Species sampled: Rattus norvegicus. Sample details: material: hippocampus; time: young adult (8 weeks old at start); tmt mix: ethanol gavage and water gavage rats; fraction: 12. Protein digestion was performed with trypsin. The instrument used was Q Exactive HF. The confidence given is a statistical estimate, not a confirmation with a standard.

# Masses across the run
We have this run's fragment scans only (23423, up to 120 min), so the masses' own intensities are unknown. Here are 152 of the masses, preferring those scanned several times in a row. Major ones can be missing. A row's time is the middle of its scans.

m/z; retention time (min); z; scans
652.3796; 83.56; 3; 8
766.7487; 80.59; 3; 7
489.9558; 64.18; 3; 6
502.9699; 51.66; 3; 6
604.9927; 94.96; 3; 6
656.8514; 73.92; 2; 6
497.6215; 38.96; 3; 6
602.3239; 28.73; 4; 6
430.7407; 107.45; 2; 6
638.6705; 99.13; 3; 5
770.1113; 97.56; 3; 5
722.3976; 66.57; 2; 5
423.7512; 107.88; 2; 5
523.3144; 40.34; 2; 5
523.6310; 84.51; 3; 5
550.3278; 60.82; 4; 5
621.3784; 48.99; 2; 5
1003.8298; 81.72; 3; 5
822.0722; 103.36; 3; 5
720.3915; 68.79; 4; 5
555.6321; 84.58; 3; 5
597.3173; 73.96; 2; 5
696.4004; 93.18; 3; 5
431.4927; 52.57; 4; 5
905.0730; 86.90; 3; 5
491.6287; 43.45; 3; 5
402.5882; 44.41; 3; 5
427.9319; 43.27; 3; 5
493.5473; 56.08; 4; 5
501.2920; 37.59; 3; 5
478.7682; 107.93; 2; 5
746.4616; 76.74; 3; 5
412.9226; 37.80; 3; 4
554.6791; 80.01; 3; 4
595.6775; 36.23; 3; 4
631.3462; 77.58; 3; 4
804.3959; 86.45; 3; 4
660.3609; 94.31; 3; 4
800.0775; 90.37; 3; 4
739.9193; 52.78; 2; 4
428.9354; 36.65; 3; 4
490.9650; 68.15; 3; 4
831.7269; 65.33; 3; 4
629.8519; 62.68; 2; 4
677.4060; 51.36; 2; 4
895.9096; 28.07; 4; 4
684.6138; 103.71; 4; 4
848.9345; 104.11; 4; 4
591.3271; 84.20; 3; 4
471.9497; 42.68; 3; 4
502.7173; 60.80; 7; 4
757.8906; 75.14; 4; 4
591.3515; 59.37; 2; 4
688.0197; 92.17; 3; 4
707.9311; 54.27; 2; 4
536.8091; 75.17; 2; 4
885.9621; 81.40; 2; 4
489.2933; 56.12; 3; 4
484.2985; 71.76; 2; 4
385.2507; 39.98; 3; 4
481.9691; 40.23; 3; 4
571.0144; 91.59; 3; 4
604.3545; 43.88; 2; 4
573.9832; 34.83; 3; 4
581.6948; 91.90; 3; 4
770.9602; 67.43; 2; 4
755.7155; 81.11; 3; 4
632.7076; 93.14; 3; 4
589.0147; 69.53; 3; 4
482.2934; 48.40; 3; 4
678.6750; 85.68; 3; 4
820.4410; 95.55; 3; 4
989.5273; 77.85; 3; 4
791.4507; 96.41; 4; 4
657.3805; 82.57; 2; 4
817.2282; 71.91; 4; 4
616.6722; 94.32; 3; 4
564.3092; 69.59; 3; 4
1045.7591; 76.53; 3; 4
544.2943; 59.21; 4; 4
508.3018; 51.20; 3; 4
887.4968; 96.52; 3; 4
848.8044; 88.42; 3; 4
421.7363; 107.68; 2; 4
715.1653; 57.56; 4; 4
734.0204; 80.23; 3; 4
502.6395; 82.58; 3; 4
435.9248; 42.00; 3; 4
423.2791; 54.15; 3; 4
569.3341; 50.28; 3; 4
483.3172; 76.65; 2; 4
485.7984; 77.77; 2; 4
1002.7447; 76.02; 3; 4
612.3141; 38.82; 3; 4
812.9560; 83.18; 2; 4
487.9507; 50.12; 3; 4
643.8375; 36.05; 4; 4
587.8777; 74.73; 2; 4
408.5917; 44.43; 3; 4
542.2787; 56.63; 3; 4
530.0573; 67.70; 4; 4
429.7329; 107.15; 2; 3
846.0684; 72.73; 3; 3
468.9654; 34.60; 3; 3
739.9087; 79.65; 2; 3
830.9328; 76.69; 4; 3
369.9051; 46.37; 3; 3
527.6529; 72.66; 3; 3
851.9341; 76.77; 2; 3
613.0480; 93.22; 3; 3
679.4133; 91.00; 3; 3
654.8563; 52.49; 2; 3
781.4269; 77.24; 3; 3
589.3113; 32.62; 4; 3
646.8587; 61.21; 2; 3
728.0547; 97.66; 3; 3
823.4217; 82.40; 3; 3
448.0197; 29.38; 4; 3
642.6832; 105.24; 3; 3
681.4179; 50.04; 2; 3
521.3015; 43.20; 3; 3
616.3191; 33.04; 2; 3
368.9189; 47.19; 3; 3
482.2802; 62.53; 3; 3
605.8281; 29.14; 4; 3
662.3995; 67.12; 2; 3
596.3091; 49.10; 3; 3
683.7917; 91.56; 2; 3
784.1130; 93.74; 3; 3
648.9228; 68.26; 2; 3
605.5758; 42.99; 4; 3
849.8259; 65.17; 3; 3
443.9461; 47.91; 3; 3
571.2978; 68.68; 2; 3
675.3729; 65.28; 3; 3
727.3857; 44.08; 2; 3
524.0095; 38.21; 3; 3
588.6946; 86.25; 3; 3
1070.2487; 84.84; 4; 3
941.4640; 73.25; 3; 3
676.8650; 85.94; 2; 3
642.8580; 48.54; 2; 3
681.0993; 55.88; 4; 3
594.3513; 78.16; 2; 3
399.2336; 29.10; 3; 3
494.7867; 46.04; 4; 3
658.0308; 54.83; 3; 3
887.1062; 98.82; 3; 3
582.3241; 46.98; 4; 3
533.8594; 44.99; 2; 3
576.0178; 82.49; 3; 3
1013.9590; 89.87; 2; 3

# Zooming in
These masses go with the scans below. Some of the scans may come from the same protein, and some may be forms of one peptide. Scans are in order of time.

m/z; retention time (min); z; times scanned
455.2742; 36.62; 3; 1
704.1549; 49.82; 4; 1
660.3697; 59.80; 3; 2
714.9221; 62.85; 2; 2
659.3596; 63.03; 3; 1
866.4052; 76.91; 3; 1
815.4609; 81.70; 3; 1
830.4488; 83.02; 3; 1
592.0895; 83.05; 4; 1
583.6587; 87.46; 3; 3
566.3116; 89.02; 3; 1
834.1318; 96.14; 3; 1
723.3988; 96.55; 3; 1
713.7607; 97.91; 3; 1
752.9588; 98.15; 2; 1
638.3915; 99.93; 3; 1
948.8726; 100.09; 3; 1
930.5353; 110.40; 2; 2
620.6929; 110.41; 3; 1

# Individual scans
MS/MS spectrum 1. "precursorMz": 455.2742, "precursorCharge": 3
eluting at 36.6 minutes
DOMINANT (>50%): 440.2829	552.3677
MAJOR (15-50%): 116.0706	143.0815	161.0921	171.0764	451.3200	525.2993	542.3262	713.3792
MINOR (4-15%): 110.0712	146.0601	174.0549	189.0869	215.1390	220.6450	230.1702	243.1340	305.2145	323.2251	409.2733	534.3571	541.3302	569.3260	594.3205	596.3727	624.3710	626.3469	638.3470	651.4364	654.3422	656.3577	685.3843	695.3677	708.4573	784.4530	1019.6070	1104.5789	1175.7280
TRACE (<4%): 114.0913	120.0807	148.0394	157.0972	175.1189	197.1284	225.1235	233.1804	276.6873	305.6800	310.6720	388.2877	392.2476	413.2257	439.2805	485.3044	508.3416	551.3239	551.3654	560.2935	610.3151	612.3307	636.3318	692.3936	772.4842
Fragment assignments: 451.3200 is y1, 552.3677 is y2, 276.6873 is y2^2, 651.4364 is y3, 708.4573 is y4, 392.2476 is b1, 656.3577 is b3, 713.3792 is b4, 534.3571 is y2-18, 638.3470 is b3-18, 695.3677 is b4-18, 685.3843 is a4, 305.2145 is tag ion
Leading candidate: (tmtpro)-STYGVTK(tmtpro)
Assignment confidence: 99%
Next best: none close
From: Heterogeneous nuclear ribonucleoprotein U-like protein 2 (Hnrnpul2, A6HZV0)

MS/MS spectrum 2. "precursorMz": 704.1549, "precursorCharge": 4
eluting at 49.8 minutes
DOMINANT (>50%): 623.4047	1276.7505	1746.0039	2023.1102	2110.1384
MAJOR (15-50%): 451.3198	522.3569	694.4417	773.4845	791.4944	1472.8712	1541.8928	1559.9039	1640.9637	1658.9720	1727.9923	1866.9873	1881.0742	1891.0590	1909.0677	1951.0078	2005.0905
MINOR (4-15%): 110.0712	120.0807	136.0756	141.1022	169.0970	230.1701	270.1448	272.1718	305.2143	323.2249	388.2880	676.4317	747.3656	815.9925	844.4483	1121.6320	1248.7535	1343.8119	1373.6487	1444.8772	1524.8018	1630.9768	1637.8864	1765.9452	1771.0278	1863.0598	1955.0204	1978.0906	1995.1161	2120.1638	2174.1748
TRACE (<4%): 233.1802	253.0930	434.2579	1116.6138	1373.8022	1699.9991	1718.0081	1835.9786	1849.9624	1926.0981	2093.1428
Fragment assignments: 451.3198 is y1, 522.3569 is y2, 623.4047 is y3, 694.4417 is y4, 791.4944 is y5, 844.4483 is b5, 1276.7505 is b6, 1373.8022 is b7, 1472.8712 is b8, 1559.9039 is b9, 1658.9720 is b10, 1746.0039 is b11, 1909.0677 is b12, 2023.1102 is b13, 2120.1638 is b14, 676.4317 is y4-18, 773.4845 is y5-18, 1541.8928 is b9-18, 1640.9637 is b10-18, 1727.9923 is b11-18, 1891.0590 is b12-18, 2005.0905 is b13-18, 2174.1748 is b15-17, 1248.7535 is a6, 1444.8772 is a8, 1630.9768 is a10, 1718.0081 is a11, 1881.0742 is a12, 1995.1161 is a13, 141.1022 is internal PA-28, 169.0970 is internal PA, 270.1448 is internal PAT, 110.0712 is Imm-H, 136.0756 is Imm-Y, 305.2143 is tag ion
Leading candidate: (tmtpro)-HDSSLK(tmtpro)PVSVSYNPATAK(tmtpro)
Assignment confidence: 99%
Next best: none close
From: Carbonic anhydrase 1 (Ca1, B0BNN3)

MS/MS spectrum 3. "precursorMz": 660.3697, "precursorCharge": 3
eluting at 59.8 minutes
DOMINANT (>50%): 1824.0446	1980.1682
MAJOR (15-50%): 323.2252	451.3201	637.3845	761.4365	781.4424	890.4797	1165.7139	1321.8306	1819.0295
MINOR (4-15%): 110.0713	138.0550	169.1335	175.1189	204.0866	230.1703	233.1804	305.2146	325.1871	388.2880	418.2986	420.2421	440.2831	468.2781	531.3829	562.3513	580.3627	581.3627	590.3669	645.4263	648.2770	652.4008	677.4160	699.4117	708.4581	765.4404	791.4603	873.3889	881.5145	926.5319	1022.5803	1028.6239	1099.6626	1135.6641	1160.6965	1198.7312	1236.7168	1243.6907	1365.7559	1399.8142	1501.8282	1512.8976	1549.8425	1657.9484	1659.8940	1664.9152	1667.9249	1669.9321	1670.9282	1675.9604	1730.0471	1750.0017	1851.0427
Fragment assignments: 451.3201 is y1, 580.3627 is y2, 637.3845 is y3, 765.4404 is y4, 420.2421 is b1, 761.4365 is b4, 890.4797 is b5, 562.3513 is y2-18, 305.2146 is tag ion
Leading candidate: (tmtpro)-DIEVEPVQQGEK(tmtpro)
Assignment confidence: 99%
Next best: none close
From: Rho-associated protein kinase 1 (Rock1, Q63644)

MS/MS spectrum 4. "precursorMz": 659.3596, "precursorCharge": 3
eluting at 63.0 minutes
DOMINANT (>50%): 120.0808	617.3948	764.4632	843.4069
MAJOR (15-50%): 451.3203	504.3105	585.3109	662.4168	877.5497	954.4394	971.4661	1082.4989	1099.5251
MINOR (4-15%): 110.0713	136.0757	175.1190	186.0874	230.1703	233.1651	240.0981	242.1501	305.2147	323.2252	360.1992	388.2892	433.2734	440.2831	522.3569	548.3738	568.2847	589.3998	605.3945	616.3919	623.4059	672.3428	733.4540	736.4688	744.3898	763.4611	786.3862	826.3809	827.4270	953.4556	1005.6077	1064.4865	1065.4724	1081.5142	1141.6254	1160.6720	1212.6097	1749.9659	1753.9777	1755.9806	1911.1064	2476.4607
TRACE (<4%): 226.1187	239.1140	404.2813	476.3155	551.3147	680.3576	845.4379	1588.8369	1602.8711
Fragment assignments: 175.1190 is y1, 360.1992 is y3, 585.3109 is y5, 672.3428 is y6, 786.3862 is y7, 843.4069 is y8, 971.4661 is y9, 1099.5251 is y10, 1212.6097 is y11, 433.2734 is b2, 504.3105 is b3, 617.3948 is b4, 764.4632 is b5, 877.5497 is b6, 1005.6077 is b7, 568.2847 is y5-17, 826.3809 is y8-17, 953.4556 is y9-18, 954.4394 is y9-17, 1081.5142 is y10-18, 1082.4989 is y10-17, 476.3155 is a3, 589.3998 is a4, 736.4688 is a5, 186.0874 is internal QG, 226.1187 is internal PQ, 242.1501 is internal LQ, 120.0808 is Imm-F, 305.2147 is tag ion
Leading candidate: (tmtpro)-GAALFLQQGNSPQGQR
Assignment confidence: 99%
Next best: none close
From: protein-serine/threonine phosphatase (Ssh1, A0A8I6B0P9)

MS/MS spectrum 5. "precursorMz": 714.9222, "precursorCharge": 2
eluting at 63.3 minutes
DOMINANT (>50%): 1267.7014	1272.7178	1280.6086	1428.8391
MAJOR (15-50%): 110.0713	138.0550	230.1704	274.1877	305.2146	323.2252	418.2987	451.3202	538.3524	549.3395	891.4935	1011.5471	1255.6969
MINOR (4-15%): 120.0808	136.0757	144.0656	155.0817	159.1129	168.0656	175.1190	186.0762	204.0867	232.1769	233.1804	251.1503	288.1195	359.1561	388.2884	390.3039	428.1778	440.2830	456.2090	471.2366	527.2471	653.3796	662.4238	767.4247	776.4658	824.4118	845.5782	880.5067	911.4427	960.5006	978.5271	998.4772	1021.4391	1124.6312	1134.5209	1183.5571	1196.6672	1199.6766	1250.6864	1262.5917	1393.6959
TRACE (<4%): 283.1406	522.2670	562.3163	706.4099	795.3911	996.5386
Fragment assignments: 451.3202 is y1, 538.3524 is y2, 653.3796 is y3, 767.4247 is y4, 880.5067 is y5, 1011.5471 is y6, 418.2987 is b1, 549.3395 is b2, 662.4238 is b3, 776.4658 is b4, 891.4935 is b5, 978.5271 is b6, 390.3039 is a1, 706.4099 is precursor-17^2, 1428.8391 is precursor, 305.2146 is tag ion
Leading candidate: (tmtpro)-LMLNDSK(tmtpro)
Assignment confidence: 99%
Next best: none close
From: E3 ubiquitin-protein ligase (Ubr2, D5MTH0)

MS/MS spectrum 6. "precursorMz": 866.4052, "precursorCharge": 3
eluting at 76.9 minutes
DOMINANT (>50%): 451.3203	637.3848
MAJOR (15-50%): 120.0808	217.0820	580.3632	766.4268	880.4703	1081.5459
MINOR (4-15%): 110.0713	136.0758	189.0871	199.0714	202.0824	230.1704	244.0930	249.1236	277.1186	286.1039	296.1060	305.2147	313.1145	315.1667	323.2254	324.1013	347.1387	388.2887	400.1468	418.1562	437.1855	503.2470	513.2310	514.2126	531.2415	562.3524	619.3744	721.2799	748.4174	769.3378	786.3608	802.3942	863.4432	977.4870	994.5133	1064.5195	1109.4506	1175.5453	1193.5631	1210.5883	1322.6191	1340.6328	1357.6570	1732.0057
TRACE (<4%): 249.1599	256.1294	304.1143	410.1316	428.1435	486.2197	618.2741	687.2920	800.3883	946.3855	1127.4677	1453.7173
Fragment assignments: 451.3203 is y1, 580.3632 is y2, 637.3848 is y3, 766.4268 is y4, 880.4703 is y5, 994.5133 is y6, 1081.5459 is y7, 1210.5883 is y8, 1357.6570 is y9, 217.0820 is b2, 304.1143 is b3, 418.1562 is b4, 531.2415 is b5, 618.2741 is b6, 1127.4677 is b10, 562.3524 is y2-18, 619.3744 is y3-18, 748.4174 is y4-18, 863.4432 is y5-17, 977.4870 is y6-17, 1064.5195 is y7-17, 1193.5631 is y8-17, 1340.6328 is y9-17, 1453.7173 is y10-17, 199.0714 is b2-18, 286.1039 is b3-18, 400.1468 is b4-18, 513.2310 is b5-18, 514.2126 is b5-17, 687.2920 is b7-18, 786.3608 is b8-18, 946.3855 is b9-18, 1109.4506 is b10-18, 189.0871 is a2, 503.2470 is a5, 202.0824 is internal SN, 244.0930 is internal NE, 249.1236 is internal FE-28, 277.1186 is internal FE, 296.1060 is internal C(cam)Y-28, 315.1667 is internal SNL, 324.1013 is internal C(cam)Y, 347.1387 is internal SVC(cam), 437.1855 is internal C(cam)YI, 120.0808 is Imm-F, 136.0758 is Imm-Y, 305.2147 is tag ion
Leading candidate: SESNLSSVC(cam)YIFESNNEGEK(tmtpro)
Assignment confidence: 99%
Next best: none close
From: Adaptor protein, phosphotyrosine interacting with PH domain and leucine zipper 1 (Appl1, A0ABK0M7T7)

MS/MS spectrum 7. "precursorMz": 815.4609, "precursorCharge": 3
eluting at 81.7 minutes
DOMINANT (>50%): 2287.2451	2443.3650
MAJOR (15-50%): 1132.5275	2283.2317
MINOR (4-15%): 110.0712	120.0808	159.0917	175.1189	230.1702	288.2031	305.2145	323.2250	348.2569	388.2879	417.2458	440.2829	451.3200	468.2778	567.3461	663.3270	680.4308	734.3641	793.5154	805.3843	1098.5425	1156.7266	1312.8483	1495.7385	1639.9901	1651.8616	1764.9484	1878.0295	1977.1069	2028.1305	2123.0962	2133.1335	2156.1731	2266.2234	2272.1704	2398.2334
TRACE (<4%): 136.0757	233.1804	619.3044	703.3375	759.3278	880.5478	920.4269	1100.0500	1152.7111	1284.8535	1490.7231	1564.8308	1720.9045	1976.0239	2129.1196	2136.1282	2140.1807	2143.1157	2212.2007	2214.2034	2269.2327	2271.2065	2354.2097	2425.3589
Fragment assignments: 175.1189 is y1, 288.2031 is y2, 417.2458 is y3, 619.3044 is y5, 805.3843 is y6, 1132.5275 is y9, 1564.8308 is y10, 1651.8616 is y11, 1764.9484 is y12, 1878.0295 is y13, 1977.1069 is y14, 468.2778 is b1, 567.3461 is b2, 680.4308 is b3, 793.5154 is b4, 880.5478 is b5, 1312.8483 is b6, 1639.9901 is b9, 2028.1305 is b12, 440.2829 is a1, 1284.8535 is a6, 136.0757 is Imm-Y, 159.0917 is Imm-W, 305.2145 is tag ion
Leading candidate: (tmtpro)-YVLISK(tmtpro)PTEWSDELR
Assignment confidence: 99%
Next best: none close
From: E3 ubiquitin-protein ligase (Ubr2, D5MTH0)

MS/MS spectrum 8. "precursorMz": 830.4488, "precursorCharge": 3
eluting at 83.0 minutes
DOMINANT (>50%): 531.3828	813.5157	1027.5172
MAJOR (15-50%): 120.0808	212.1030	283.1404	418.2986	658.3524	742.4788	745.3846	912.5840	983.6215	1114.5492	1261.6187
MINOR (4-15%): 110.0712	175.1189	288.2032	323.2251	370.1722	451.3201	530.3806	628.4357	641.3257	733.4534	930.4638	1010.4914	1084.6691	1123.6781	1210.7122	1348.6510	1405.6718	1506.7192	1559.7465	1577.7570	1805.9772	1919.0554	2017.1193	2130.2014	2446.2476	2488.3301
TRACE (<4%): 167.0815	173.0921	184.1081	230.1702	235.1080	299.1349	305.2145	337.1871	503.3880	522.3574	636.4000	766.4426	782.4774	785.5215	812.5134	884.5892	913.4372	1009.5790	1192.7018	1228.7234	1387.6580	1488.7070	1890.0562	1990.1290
Fragment assignments: 175.1189 is y1, 288.2032 is y2, 658.3524 is y6, 745.3846 is y7, 930.4638 is y9, 1027.5172 is y10, 1114.5492 is y11, 1261.6187 is y12, 1348.6510 is y13, 1405.6718 is y14, 1506.7192 is y15, 1577.7570 is y16, 418.2986 is b1, 531.3828 is b2, 628.4357 is b3, 742.4788 is b4, 813.5157 is b5, 912.5840 is b6, 983.6215 is b7, 1084.6691 is b8, 1228.7234 is b10, 641.3257 is y6-17, 913.4372 is y9-17, 1010.4914 is y10-17, 1387.6580 is y14-18, 1488.7070 is y15-18, 1559.7465 is y16-18, 1123.6781 is b9-18, 1210.7122 is b10-18, 503.3880 is a2, 785.5215 is a5, 884.5892 is a6, 173.0921 is internal AT, 184.1081 is internal PN-28, 212.1030 is internal PN, 235.1080 is internal SF, 283.1404 is internal PNA, 299.1349 is internal SPN, 370.1722 is internal SPNA, 120.0808 is Imm-F, 305.2145 is tag ion
Leading candidate: (tmtpro)-LIPNAVATGSFSPNASPGSEIR
Assignment confidence: 99%
Next best: none close
From: Serine/threonine-protein kinase N1 (Pkn1, Q63433)

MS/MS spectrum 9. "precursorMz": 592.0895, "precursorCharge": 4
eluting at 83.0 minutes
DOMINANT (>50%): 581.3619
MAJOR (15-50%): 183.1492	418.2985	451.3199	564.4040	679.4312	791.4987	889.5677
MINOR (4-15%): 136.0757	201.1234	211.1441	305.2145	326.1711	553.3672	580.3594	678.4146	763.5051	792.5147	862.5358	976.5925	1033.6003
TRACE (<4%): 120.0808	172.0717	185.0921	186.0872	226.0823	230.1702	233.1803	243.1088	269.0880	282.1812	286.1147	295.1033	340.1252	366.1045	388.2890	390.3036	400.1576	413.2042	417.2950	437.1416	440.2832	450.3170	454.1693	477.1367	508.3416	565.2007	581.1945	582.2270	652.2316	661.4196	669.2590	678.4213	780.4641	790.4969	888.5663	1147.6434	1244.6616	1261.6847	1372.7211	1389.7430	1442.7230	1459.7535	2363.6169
Fragment assignments: 451.3199 is y1, 564.4040 is y2, 679.4312 is y3, 792.5147 is y4, 889.5677 is y5, 418.2985 is b1, 581.3619 is b2, 678.4146 is b3, 791.4987 is b4, 862.5358 is b5, 1033.6003 is b7, 1147.6434 is b8, 1261.6847 is b9, 1389.7430 is b10, 661.4196 is y3-18, 1244.6616 is b9-17, 1372.7211 is b10-17, 1459.7535 is b11-17, 390.3036 is a1, 553.3672 is a2, 763.5051 is a4, 172.0717 is internal NG, 183.1492 is internal PI-28, 185.0921 is internal SP, 186.0872 is internal AN, 211.1441 is internal PI, 243.1088 is internal NQ, 282.1812 is internal PIA, 286.1147 is internal NGN, 326.1711 is internal PID, 400.1576 is internal NGNN, 413.2042 is internal SPID, 136.0757 is Imm-Y, 305.2145 is tag ion
Leading candidate: (tmtpro)-LYPIANGNNQSPIDIK(tmtpro)
Assignment confidence: 99%
Next best: none close
From: Carbonic anhydrase 1 (Ca1, B0BNN3)

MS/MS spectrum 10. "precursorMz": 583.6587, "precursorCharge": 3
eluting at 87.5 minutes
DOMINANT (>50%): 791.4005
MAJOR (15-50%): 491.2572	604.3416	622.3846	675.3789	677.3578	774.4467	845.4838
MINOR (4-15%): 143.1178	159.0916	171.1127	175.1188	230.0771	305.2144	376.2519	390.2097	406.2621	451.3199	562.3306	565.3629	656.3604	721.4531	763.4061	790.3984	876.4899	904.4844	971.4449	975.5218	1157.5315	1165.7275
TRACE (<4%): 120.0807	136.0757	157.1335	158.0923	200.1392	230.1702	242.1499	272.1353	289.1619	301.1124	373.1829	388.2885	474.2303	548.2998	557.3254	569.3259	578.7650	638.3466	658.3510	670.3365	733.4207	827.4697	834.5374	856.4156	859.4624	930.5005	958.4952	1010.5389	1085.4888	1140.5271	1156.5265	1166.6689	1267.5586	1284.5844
Fragment assignments: 175.1188 is y1, 289.1619 is y2, 390.2097 is y3, 491.2572 is y4, 604.3416 is y5, 675.3789 is y6, 774.4467 is y7, 845.4838 is y8, 376.2519 is b1, 562.3306 is b2, 677.3578 is b3, 791.4005 is b4, 904.4844 is b5, 975.5218 is b6, 158.0923 is y1-17, 272.1353 is y2-17, 373.1829 is y3-17, 474.2303 is y4-17, 658.3510 is y6-17, 827.4697 is y8-18, 958.4952 is b6-17, 763.4061 is a4, 876.4899 is a5, 143.1178 is internal AV-28, 171.1127 is internal AV, 230.0771 is internal DN, 242.1499 is internal AVA, 159.0916 is Imm-W, 305.2144 is tag ion
Leading candidate: (tmtpro)-AWDNIAVALTTNR
Assignment confidence: 99%
Next best: none close
From: Alsin (Als2, P0C5Y8)

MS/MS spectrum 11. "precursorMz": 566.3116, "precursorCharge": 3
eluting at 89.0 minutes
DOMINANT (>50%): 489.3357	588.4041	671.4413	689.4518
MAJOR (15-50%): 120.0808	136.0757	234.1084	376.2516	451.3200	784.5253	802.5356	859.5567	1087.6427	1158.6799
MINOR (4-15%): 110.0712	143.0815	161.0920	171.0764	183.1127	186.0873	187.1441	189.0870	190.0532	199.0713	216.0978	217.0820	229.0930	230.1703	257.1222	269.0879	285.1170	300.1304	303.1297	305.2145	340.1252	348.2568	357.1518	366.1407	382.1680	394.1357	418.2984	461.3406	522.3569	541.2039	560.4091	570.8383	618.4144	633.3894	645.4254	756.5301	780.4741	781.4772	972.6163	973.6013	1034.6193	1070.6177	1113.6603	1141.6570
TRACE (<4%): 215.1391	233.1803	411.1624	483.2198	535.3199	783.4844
Fragment assignments: 234.1084 is y2, 376.2516 is b1, 489.3357 is b2, 588.4041 is b3, 689.4518 is b4, 802.5356 is b5, 859.5567 is b6, 973.6013 is b7, 1087.6427 is b8, 1158.6799 is b9, 216.0978 is y2-18, 217.0820 is y2-17, 303.1297 is y3-18, 671.4413 is b4-18, 784.5253 is b5-18, 1070.6177 is b8-17, 1141.6570 is b9-17, 348.2568 is a1, 461.3406 is a2, 560.4091 is a3, 143.0815 is internal AA, 161.0920 is internal ST-28, 171.0764 is internal ST-18, 186.0873 is internal NA, 187.1441 is internal TL-28, 189.0870 is internal ST, 215.1391 is internal TL, 229.0930 is internal NN, 257.1222 is internal NAA, 300.1304 is internal NNA, 357.1518 is internal GNNA, 120.0808 is Imm-F, 305.2145 is tag ion
Leading candidate: (tmtpro)-ALVTLGNNAAFSTN
Assignment confidence: 99%
Next best: none close
From: Armadillo repeat-containing protein 10 (Armc10, B1WBW4)

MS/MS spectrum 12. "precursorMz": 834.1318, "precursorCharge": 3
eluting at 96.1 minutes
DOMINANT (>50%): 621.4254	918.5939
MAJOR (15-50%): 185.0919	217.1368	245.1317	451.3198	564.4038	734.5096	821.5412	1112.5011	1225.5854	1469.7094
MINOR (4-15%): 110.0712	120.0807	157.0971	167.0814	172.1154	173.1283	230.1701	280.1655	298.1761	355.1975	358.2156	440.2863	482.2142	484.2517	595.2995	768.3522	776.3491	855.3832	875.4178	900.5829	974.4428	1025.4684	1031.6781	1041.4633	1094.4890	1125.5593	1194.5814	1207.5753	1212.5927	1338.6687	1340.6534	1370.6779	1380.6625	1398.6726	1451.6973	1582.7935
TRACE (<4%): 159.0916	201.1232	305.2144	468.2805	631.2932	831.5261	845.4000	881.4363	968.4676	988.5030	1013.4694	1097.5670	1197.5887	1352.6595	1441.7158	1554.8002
Fragment assignments: 451.3198 is y1, 564.4038 is y2, 621.4254 is y3, 734.5096 is y4, 821.5412 is y5, 918.5939 is y6, 1031.6781 is y7, 245.1317 is b2, 358.2156 is b3, 776.3491 is b7, 875.4178 is b8, 988.5030 is b9, 1125.5593 is b10, 1212.5927 is b11, 1398.6726 is b12, 1469.7094 is b13, 1582.7935 is b14, 900.5829 is y6-18, 1194.5814 is b11-18, 1380.6625 is b12-18, 1451.6973 is b13-18, 217.1368 is a2, 1097.5670 is a10, 1370.6779 is a12, 1441.7158 is a13, 1554.8002 is a14, 157.0971 is internal PS-28, 167.0814 is internal PS-18, 173.1283 is internal IS-28, 185.0919 is internal PS, 201.1232 is internal IS, 280.1655 is internal IPS-18, 298.1761 is internal IPS, 355.1975 is internal PSLG, 468.2805 is internal PSLGL, 482.2142 is internal HSWA, 110.0712 is Imm-H, 159.0916 is Imm-W, 305.2144 is tag ion
Leading candidate: MLISSEDVLHSWAIPSLGLK(tmtpro)
Assignment confidence: 99%
Next best: none close
From: Cytochrome c oxidase subunit 2 (Mt-co2, Q5UAJ6)

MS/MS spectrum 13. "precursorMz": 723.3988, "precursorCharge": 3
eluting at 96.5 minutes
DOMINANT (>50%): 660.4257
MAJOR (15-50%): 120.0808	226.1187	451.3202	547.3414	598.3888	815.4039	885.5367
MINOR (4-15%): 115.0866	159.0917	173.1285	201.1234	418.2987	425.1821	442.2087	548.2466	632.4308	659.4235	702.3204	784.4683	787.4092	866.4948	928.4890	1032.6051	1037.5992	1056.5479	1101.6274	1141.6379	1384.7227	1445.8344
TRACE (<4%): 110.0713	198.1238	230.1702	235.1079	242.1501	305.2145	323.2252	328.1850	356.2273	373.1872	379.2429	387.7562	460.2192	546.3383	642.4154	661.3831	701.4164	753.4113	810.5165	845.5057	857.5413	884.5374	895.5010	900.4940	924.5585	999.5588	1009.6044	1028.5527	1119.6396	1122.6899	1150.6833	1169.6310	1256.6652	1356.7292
Fragment assignments: 451.3202 is y1, 598.3888 is y2, 784.4683 is y3, 999.5588 is y5, 548.2466 is b4, 702.3204 is b6, 815.4039 is b7, 928.4890 is b8, 1056.5479 is b9, 1169.6310 is b10, 1256.6652 is b11, 1384.7227 is b12, 895.5010 is y4-17, 866.4948 is y12-18^2, 787.4092 is a7, 900.4940 is a8, 1028.5527 is a9, 1141.6379 is a10, 1356.7292 is a12, 120.0808 is Imm-F, 159.0917 is Imm-W, 305.2145 is tag ion
Leading candidate: DRFEPGILQLSQWFK(tmtpro)
Assignment confidence: 99%
Next best: none close
From: Prostaglandin reductase 2 (Ptgr2, Q5BK81)

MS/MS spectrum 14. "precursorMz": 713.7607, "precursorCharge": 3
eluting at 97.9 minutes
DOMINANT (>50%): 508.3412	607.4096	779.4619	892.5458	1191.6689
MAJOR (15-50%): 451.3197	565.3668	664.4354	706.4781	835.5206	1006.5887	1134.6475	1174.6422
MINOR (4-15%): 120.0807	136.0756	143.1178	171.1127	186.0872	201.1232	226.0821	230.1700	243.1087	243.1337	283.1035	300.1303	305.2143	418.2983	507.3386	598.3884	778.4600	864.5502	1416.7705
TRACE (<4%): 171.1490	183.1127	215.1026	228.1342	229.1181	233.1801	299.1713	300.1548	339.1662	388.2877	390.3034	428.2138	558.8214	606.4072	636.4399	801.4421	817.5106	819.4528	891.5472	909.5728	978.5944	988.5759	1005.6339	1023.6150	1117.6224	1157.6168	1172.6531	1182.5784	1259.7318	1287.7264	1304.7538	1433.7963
Fragment assignments: 451.3197 is y1, 508.3412 is y2, 607.4096 is y3, 706.4781 is y4, 835.5206 is y5, 1005.6339 is y7, 418.2983 is b1, 565.3668 is b2, 664.4354 is b3, 779.4619 is b4, 892.5458 is b5, 1006.5887 is b6, 1134.6475 is b7, 1191.6689 is b8, 1304.7538 is b9, 1433.7963 is b10, 817.5106 is y5-18, 988.5759 is b6-18, 1117.6224 is b7-17, 1174.6422 is b8-17, 1287.7264 is b9-17, 1416.7705 is b10-17, 390.3034 is a1, 636.4399 is a3, 864.5502 is a5, 978.5944 is a6, 143.1178 is internal GL-28, 171.1127 is internal GL, 186.0872 is internal QG, 201.1232 is internal DI-28, 215.1026 is internal VD, 228.1342 is internal IN, 229.1181 is internal DI, 243.1087 is internal NQ, 243.1337 is internal LE, 299.1713 is internal QGL, 300.1303 is internal NQG, 300.1548 is internal GLE, 428.2138 is internal QGLE, 120.0807 is Imm-F, 305.2143 is tag ion
Leading candidate: (tmtpro)-LFVDINQGLEVVGK(tmtpro)
Assignment confidence: 99%
Next best: none close
From: Inter alpha-trypsin inhibitor, heavy chain 4 (Itih4, F7EYF5)

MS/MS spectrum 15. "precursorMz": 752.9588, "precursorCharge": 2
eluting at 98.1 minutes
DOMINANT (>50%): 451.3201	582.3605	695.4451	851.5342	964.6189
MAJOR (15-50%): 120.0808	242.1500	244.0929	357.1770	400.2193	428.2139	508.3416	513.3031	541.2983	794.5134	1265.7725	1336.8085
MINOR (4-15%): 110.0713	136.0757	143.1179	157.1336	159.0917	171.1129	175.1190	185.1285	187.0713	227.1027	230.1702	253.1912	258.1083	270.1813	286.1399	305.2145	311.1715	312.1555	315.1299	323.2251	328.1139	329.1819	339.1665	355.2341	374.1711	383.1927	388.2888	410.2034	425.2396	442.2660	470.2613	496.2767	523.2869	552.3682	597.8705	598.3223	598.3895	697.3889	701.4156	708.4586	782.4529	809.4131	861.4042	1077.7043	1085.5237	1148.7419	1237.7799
Fragment assignments: 451.3201 is y1, 582.3605 is y2, 695.4451 is y3, 794.5134 is y4, 851.5342 is y5, 964.6189 is y6, 1077.7043 is y7, 1148.7419 is y8, 187.0713 is b2, 244.0929 is b3, 357.1770 is b4, 428.2139 is b5, 541.2983 is b6, 339.1665 is b4-18, 410.2034 is b5-18, 523.2869 is b6-18, 329.1819 is a4, 400.2193 is a5, 513.3031 is a6, 143.1179 is internal GL-28, 157.1336 is internal LA-28, 171.1129 is internal GL, 185.1285 is internal LA, 242.1500 is internal GLA, 270.1813 is internal IGV, 286.1399 is internal DGL, 355.2341 is internal GLAI, 305.2145 is tag ion
Leading candidate: ADGLAIIGVLMK(tmtpro)
Assignment confidence: 99%
Next best: none close
From: Carbonic anhydrase 1 (Ca1, B0BNN3)

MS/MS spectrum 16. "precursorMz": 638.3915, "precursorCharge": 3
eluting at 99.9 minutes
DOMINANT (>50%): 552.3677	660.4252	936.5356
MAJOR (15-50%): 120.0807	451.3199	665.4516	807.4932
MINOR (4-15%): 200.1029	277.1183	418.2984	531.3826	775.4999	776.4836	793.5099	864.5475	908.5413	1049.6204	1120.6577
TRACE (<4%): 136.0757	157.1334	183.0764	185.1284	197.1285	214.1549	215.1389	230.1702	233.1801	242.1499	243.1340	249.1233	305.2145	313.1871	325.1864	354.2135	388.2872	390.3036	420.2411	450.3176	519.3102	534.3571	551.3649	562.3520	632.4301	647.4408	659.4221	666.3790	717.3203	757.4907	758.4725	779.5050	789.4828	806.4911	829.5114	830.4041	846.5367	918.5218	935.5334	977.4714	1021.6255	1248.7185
Fragment assignments: 451.3199 is y1, 552.3677 is y2, 665.4516 is y3, 793.5099 is y4, 864.5475 is y5, 418.2984 is b1, 531.3826 is b2, 660.4252 is b3, 807.4932 is b4, 936.5356 is b5, 1049.6204 is b6, 1120.6577 is b7, 1248.7185 is b8, 534.3571 is y2-18, 647.4408 is y3-18, 775.4999 is y4-18, 776.4836 is y4-17, 846.5367 is y5-18, 789.4828 is b4-18, 918.5218 is b5-18, 390.3036 is a1, 632.4301 is a3, 908.5413 is a5, 1021.6255 is a6, 157.1334 is internal LA-28, 185.1284 is internal LA, 197.1285 is internal LT-18, 200.1029 is internal AQ, 214.1549 is internal QL-28, 215.1389 is internal LT, 242.1499 is internal QL, 243.1340 is internal LE, 249.1233 is internal EF-28, 277.1183 is internal EF, 313.1871 is internal LAQ, 120.0807 is Imm-F, 305.2145 is tag ion
Leading candidate: (tmtpro)-LLEFELAQLTK(tmtpro)
Assignment confidence: 99%
Next best: none close
From: Rho-associated protein kinase 1 (Rock1, Q63644)
Probable co-eluting peptide: (tmtpro)-DVFLGTFLYEYSR (3+), giving 519.3102 is b2, 666.3790 is b3, 717.3203 is y5, 830.4041 is y6, 977.4714 is y7

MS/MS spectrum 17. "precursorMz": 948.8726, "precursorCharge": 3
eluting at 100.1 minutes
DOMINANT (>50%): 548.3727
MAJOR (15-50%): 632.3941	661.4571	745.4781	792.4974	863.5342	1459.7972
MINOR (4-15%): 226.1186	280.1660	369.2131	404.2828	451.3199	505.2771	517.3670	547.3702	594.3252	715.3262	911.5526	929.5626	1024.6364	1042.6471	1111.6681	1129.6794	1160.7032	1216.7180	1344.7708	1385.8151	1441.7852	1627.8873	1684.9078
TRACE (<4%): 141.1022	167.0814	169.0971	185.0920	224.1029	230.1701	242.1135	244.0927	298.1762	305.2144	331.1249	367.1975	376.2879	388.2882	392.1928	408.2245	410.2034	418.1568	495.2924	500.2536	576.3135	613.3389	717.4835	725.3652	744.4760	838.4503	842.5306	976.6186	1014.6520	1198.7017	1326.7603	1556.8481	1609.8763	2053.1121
Fragment assignments: 451.3199 is y1, 548.3727 is y2, 661.4571 is y3, 792.4974 is y4, 863.5342 is y5, 976.6186 is y6, 1160.7032 is y8, 1385.8151 is y11, 404.2828 is b1, 517.3670 is b2, 632.3941 is b3, 745.4781 is b4, 842.5306 is b5, 929.5626 is b6, 1042.6471 is b7, 1129.6794 is b8, 1216.7180 is b9, 1344.7708 is b10, 1459.7972 is b11, 1556.8481 is b12, 1627.8873 is b13, 1684.9078 is b14, 2053.1121 is b18, 911.5526 is b6-18, 1024.6364 is b7-18, 1111.6681 is b8-18, 1198.7017 is b9-18, 1326.7603 is b10-18, 1441.7852 is b11-18, 1609.8763 is b13-18, 376.2879 is a1, 717.4835 is a4, 1014.6520 is a7, 141.1022 is internal PA-28, 167.0814 is internal PS-18, 169.0971 is internal PA, 185.0920 is internal PS, 224.1029 is internal GPS-18, 226.1186 is internal PAG, 242.1135 is internal GPS, 244.0927 is internal QD, 280.1660 is internal LPS-18, 298.1762 is internal LPS, 331.1249 is internal SQD, 369.2131 is internal PSLA, 410.2034 is internal PAGPS, 418.1568 is internal SSQD, 500.2536 is internal PSLAM, 613.3389 is internal PSLAML, 305.2144 is tag ion
Leading candidate: (tmtpro)-VLDLPSLSSQDPAGPSLAMLPK(tmtpro)
Assignment confidence: 99%
Next best: none close
From: Inter alpha-trypsin inhibitor, heavy chain 4 (Itih4, F7EYF5)

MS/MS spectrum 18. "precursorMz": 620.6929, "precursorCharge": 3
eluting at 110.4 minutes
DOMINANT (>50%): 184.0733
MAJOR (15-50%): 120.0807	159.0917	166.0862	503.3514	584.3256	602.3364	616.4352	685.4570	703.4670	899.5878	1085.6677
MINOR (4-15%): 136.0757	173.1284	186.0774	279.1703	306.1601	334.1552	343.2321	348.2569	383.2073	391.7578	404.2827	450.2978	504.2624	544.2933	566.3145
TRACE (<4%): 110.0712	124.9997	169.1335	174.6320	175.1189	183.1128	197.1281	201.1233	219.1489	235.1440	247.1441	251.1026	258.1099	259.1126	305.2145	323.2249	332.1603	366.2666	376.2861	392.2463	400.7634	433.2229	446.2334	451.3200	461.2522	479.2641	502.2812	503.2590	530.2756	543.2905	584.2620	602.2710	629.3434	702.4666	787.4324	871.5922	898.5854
Fragment assignments: 166.0862 is y1, 279.1703 is y2, 404.2827 is b1, 503.3514 is b2, 616.4352 is b3, 703.4670 is b4, 899.5878 is b6, 1085.6677 is b7, 685.4570 is b4-18, 376.2861 is a1, 871.5922 is a6, 169.1335 is internal PV-28, 173.1284 is internal LS-28, 183.1128 is internal LS-18, 197.1281 is internal PV, 201.1233 is internal LS, 219.1489 is internal FV-28, 247.1441 is internal FV, 251.1026 is internal YS, 306.1601 is internal WF-28, 334.1552 is internal WF, 383.2073 is internal PVW, 433.2229 is internal VWF, 530.2756 is internal PVWF, 629.3434 is internal PVWFV, 120.0807 is Imm-F, 136.0757 is Imm-Y, 159.0917 is Imm-W, 305.2145 is tag ion
Leading candidate: (tmtpro)-VVLSPVWFVYSLF
Assignment confidence: 99%
Next best: none close
From: NADH-cytochrome b5 reductase 3 (Cyb5r3, P20070)

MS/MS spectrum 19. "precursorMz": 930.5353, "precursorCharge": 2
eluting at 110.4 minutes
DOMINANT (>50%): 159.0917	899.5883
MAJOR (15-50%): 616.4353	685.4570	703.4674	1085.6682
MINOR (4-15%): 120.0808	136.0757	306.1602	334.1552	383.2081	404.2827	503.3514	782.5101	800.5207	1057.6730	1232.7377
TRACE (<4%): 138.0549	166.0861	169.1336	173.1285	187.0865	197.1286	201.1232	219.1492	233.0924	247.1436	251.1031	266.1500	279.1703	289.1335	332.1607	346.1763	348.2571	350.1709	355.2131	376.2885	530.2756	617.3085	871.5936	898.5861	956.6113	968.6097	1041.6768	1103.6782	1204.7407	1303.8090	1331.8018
The same neutral mass as scan 18, in a different charge state and at about the same time. Shared peaks include that scan's b1, b2, b3, b4, b6, b7, y1 and y2.
Fragment assignments: 166.0861 is y1, 279.1703 is y2, 404.2827 is b1, 503.3514 is b2, 616.4353 is b3, 703.4674 is b4, 800.5207 is b5, 899.5883 is b6, 1085.6682 is b7, 1232.7377 is b8, 1331.8018 is b9, 685.4570 is b4-18, 782.5101 is b5-18, 376.2885 is a1, 871.5936 is a6, 1057.6730 is a7, 1204.7407 is a8, 1303.8090 is a9, 169.1336 is internal PV-28, 173.1285 is internal LS-28, 197.1286 is internal PV, 201.1232 is internal LS, 219.1492 is internal FV-28, 233.0924 is internal YS-18, 247.1436 is internal FV, 251.1031 is internal YS, 306.1602 is internal WF-28, 332.1607 is internal VYS-18, 334.1552 is internal WF, 350.1709 is internal VYS, 383.2081 is internal PVW, 530.2756 is internal PVWF, 120.0808 is Imm-F, 136.0757 is Imm-Y, 159.0917 is Imm-W
Leading candidate: (tmtpro)-VVLSPVWFVYSLF
Assignment confidence: 99%
Next best: none close
From: NADH-cytochrome b5 reductase 3 (Cyb5r3, P20070)

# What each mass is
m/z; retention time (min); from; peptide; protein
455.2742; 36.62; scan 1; (tmtpro)-STYGVTK(tmtpro); Hnrnpul2
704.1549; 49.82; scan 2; (tmtpro)-HDSSLK(tmtpro)PVSVSYNPATAK(tmtpro); Ca1
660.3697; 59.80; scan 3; (tmtpro)-DIEVEPVQQGEK(tmtpro); Rock1
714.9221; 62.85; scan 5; (tmtpro)-LMLNDSK(tmtpro); Ubr2
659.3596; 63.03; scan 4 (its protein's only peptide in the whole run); (tmtpro)-GAALFLQQGNSPQGQR; Ssh1 (rests on one peptide)
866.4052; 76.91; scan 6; SESNLSSVC(cam)YIFESNNEGEK(tmtpro); Appl1
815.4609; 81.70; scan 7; (tmtpro)-YVLISK(tmtpro)PTEWSDELR; Ubr2
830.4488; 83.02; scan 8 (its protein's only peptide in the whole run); (tmtpro)-LIPNAVATGSFSPNASPGSEIR; Pkn1 (rests on one peptide)
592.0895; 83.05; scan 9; (tmtpro)-LYPIANGNNQSPIDIK(tmtpro); Ca1
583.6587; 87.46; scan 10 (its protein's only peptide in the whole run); (tmtpro)-AWDNIAVALTTNR; Als2 (rests on one peptide)
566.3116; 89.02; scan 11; (tmtpro)-ALVTLGNNAAFSTN; Armc10
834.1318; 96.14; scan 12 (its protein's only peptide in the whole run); MLISSEDVLHSWAIPSLGLK(tmtpro); Mt-co2 (rests on one peptide)
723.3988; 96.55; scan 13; DRFEPGILQLSQWFK(tmtpro); Ptgr2
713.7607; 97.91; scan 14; (tmtpro)-LFVDINQGLEVVGK(tmtpro); Itih4
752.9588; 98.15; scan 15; ADGLAIIGVLMK(tmtpro); Ca1
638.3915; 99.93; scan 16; (tmtpro)-LLEFELAQLTK(tmtpro); Rock1
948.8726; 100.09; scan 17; (tmtpro)-VLDLPSLSSQDPAGPSLAMLPK(tmtpro); Itih4
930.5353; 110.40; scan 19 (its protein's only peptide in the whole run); (tmtpro)-VVLSPVWFVYSLF; Cyb5r3 (rests on one peptide)
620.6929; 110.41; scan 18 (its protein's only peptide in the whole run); (tmtpro)-VVLSPVWFVYSLF; Cyb5r3 (rests on one peptide)

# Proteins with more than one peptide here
- Scans 2, 9 and 15: 3 peptides of Carbonic anhydrase 1 (Ca1, B0BNN3). These scans cover residues 20-35, 41-58 and 139-150 of its 261 residues.
- Scans 3 and 16: 2 peptides of Rho-associated protein kinase 1 (Rock1, Q63644). These scans cover residues 820-830 and 1224-1235 of its 1369 residues.
- Scans 5 and 7: 2 peptides of E3 ubiquitin-protein ligase (Ubr2, D5MTH0). These scans cover residues 355-361 and 483-497 of its 1755 residues.
- Scans 14 and 17: 2 peptides of Inter alpha-trypsin inhibitor, heavy chain 4 (Itih4, F7EYF5). These scans cover residues 700-721 and 769-782 of its 933 residues.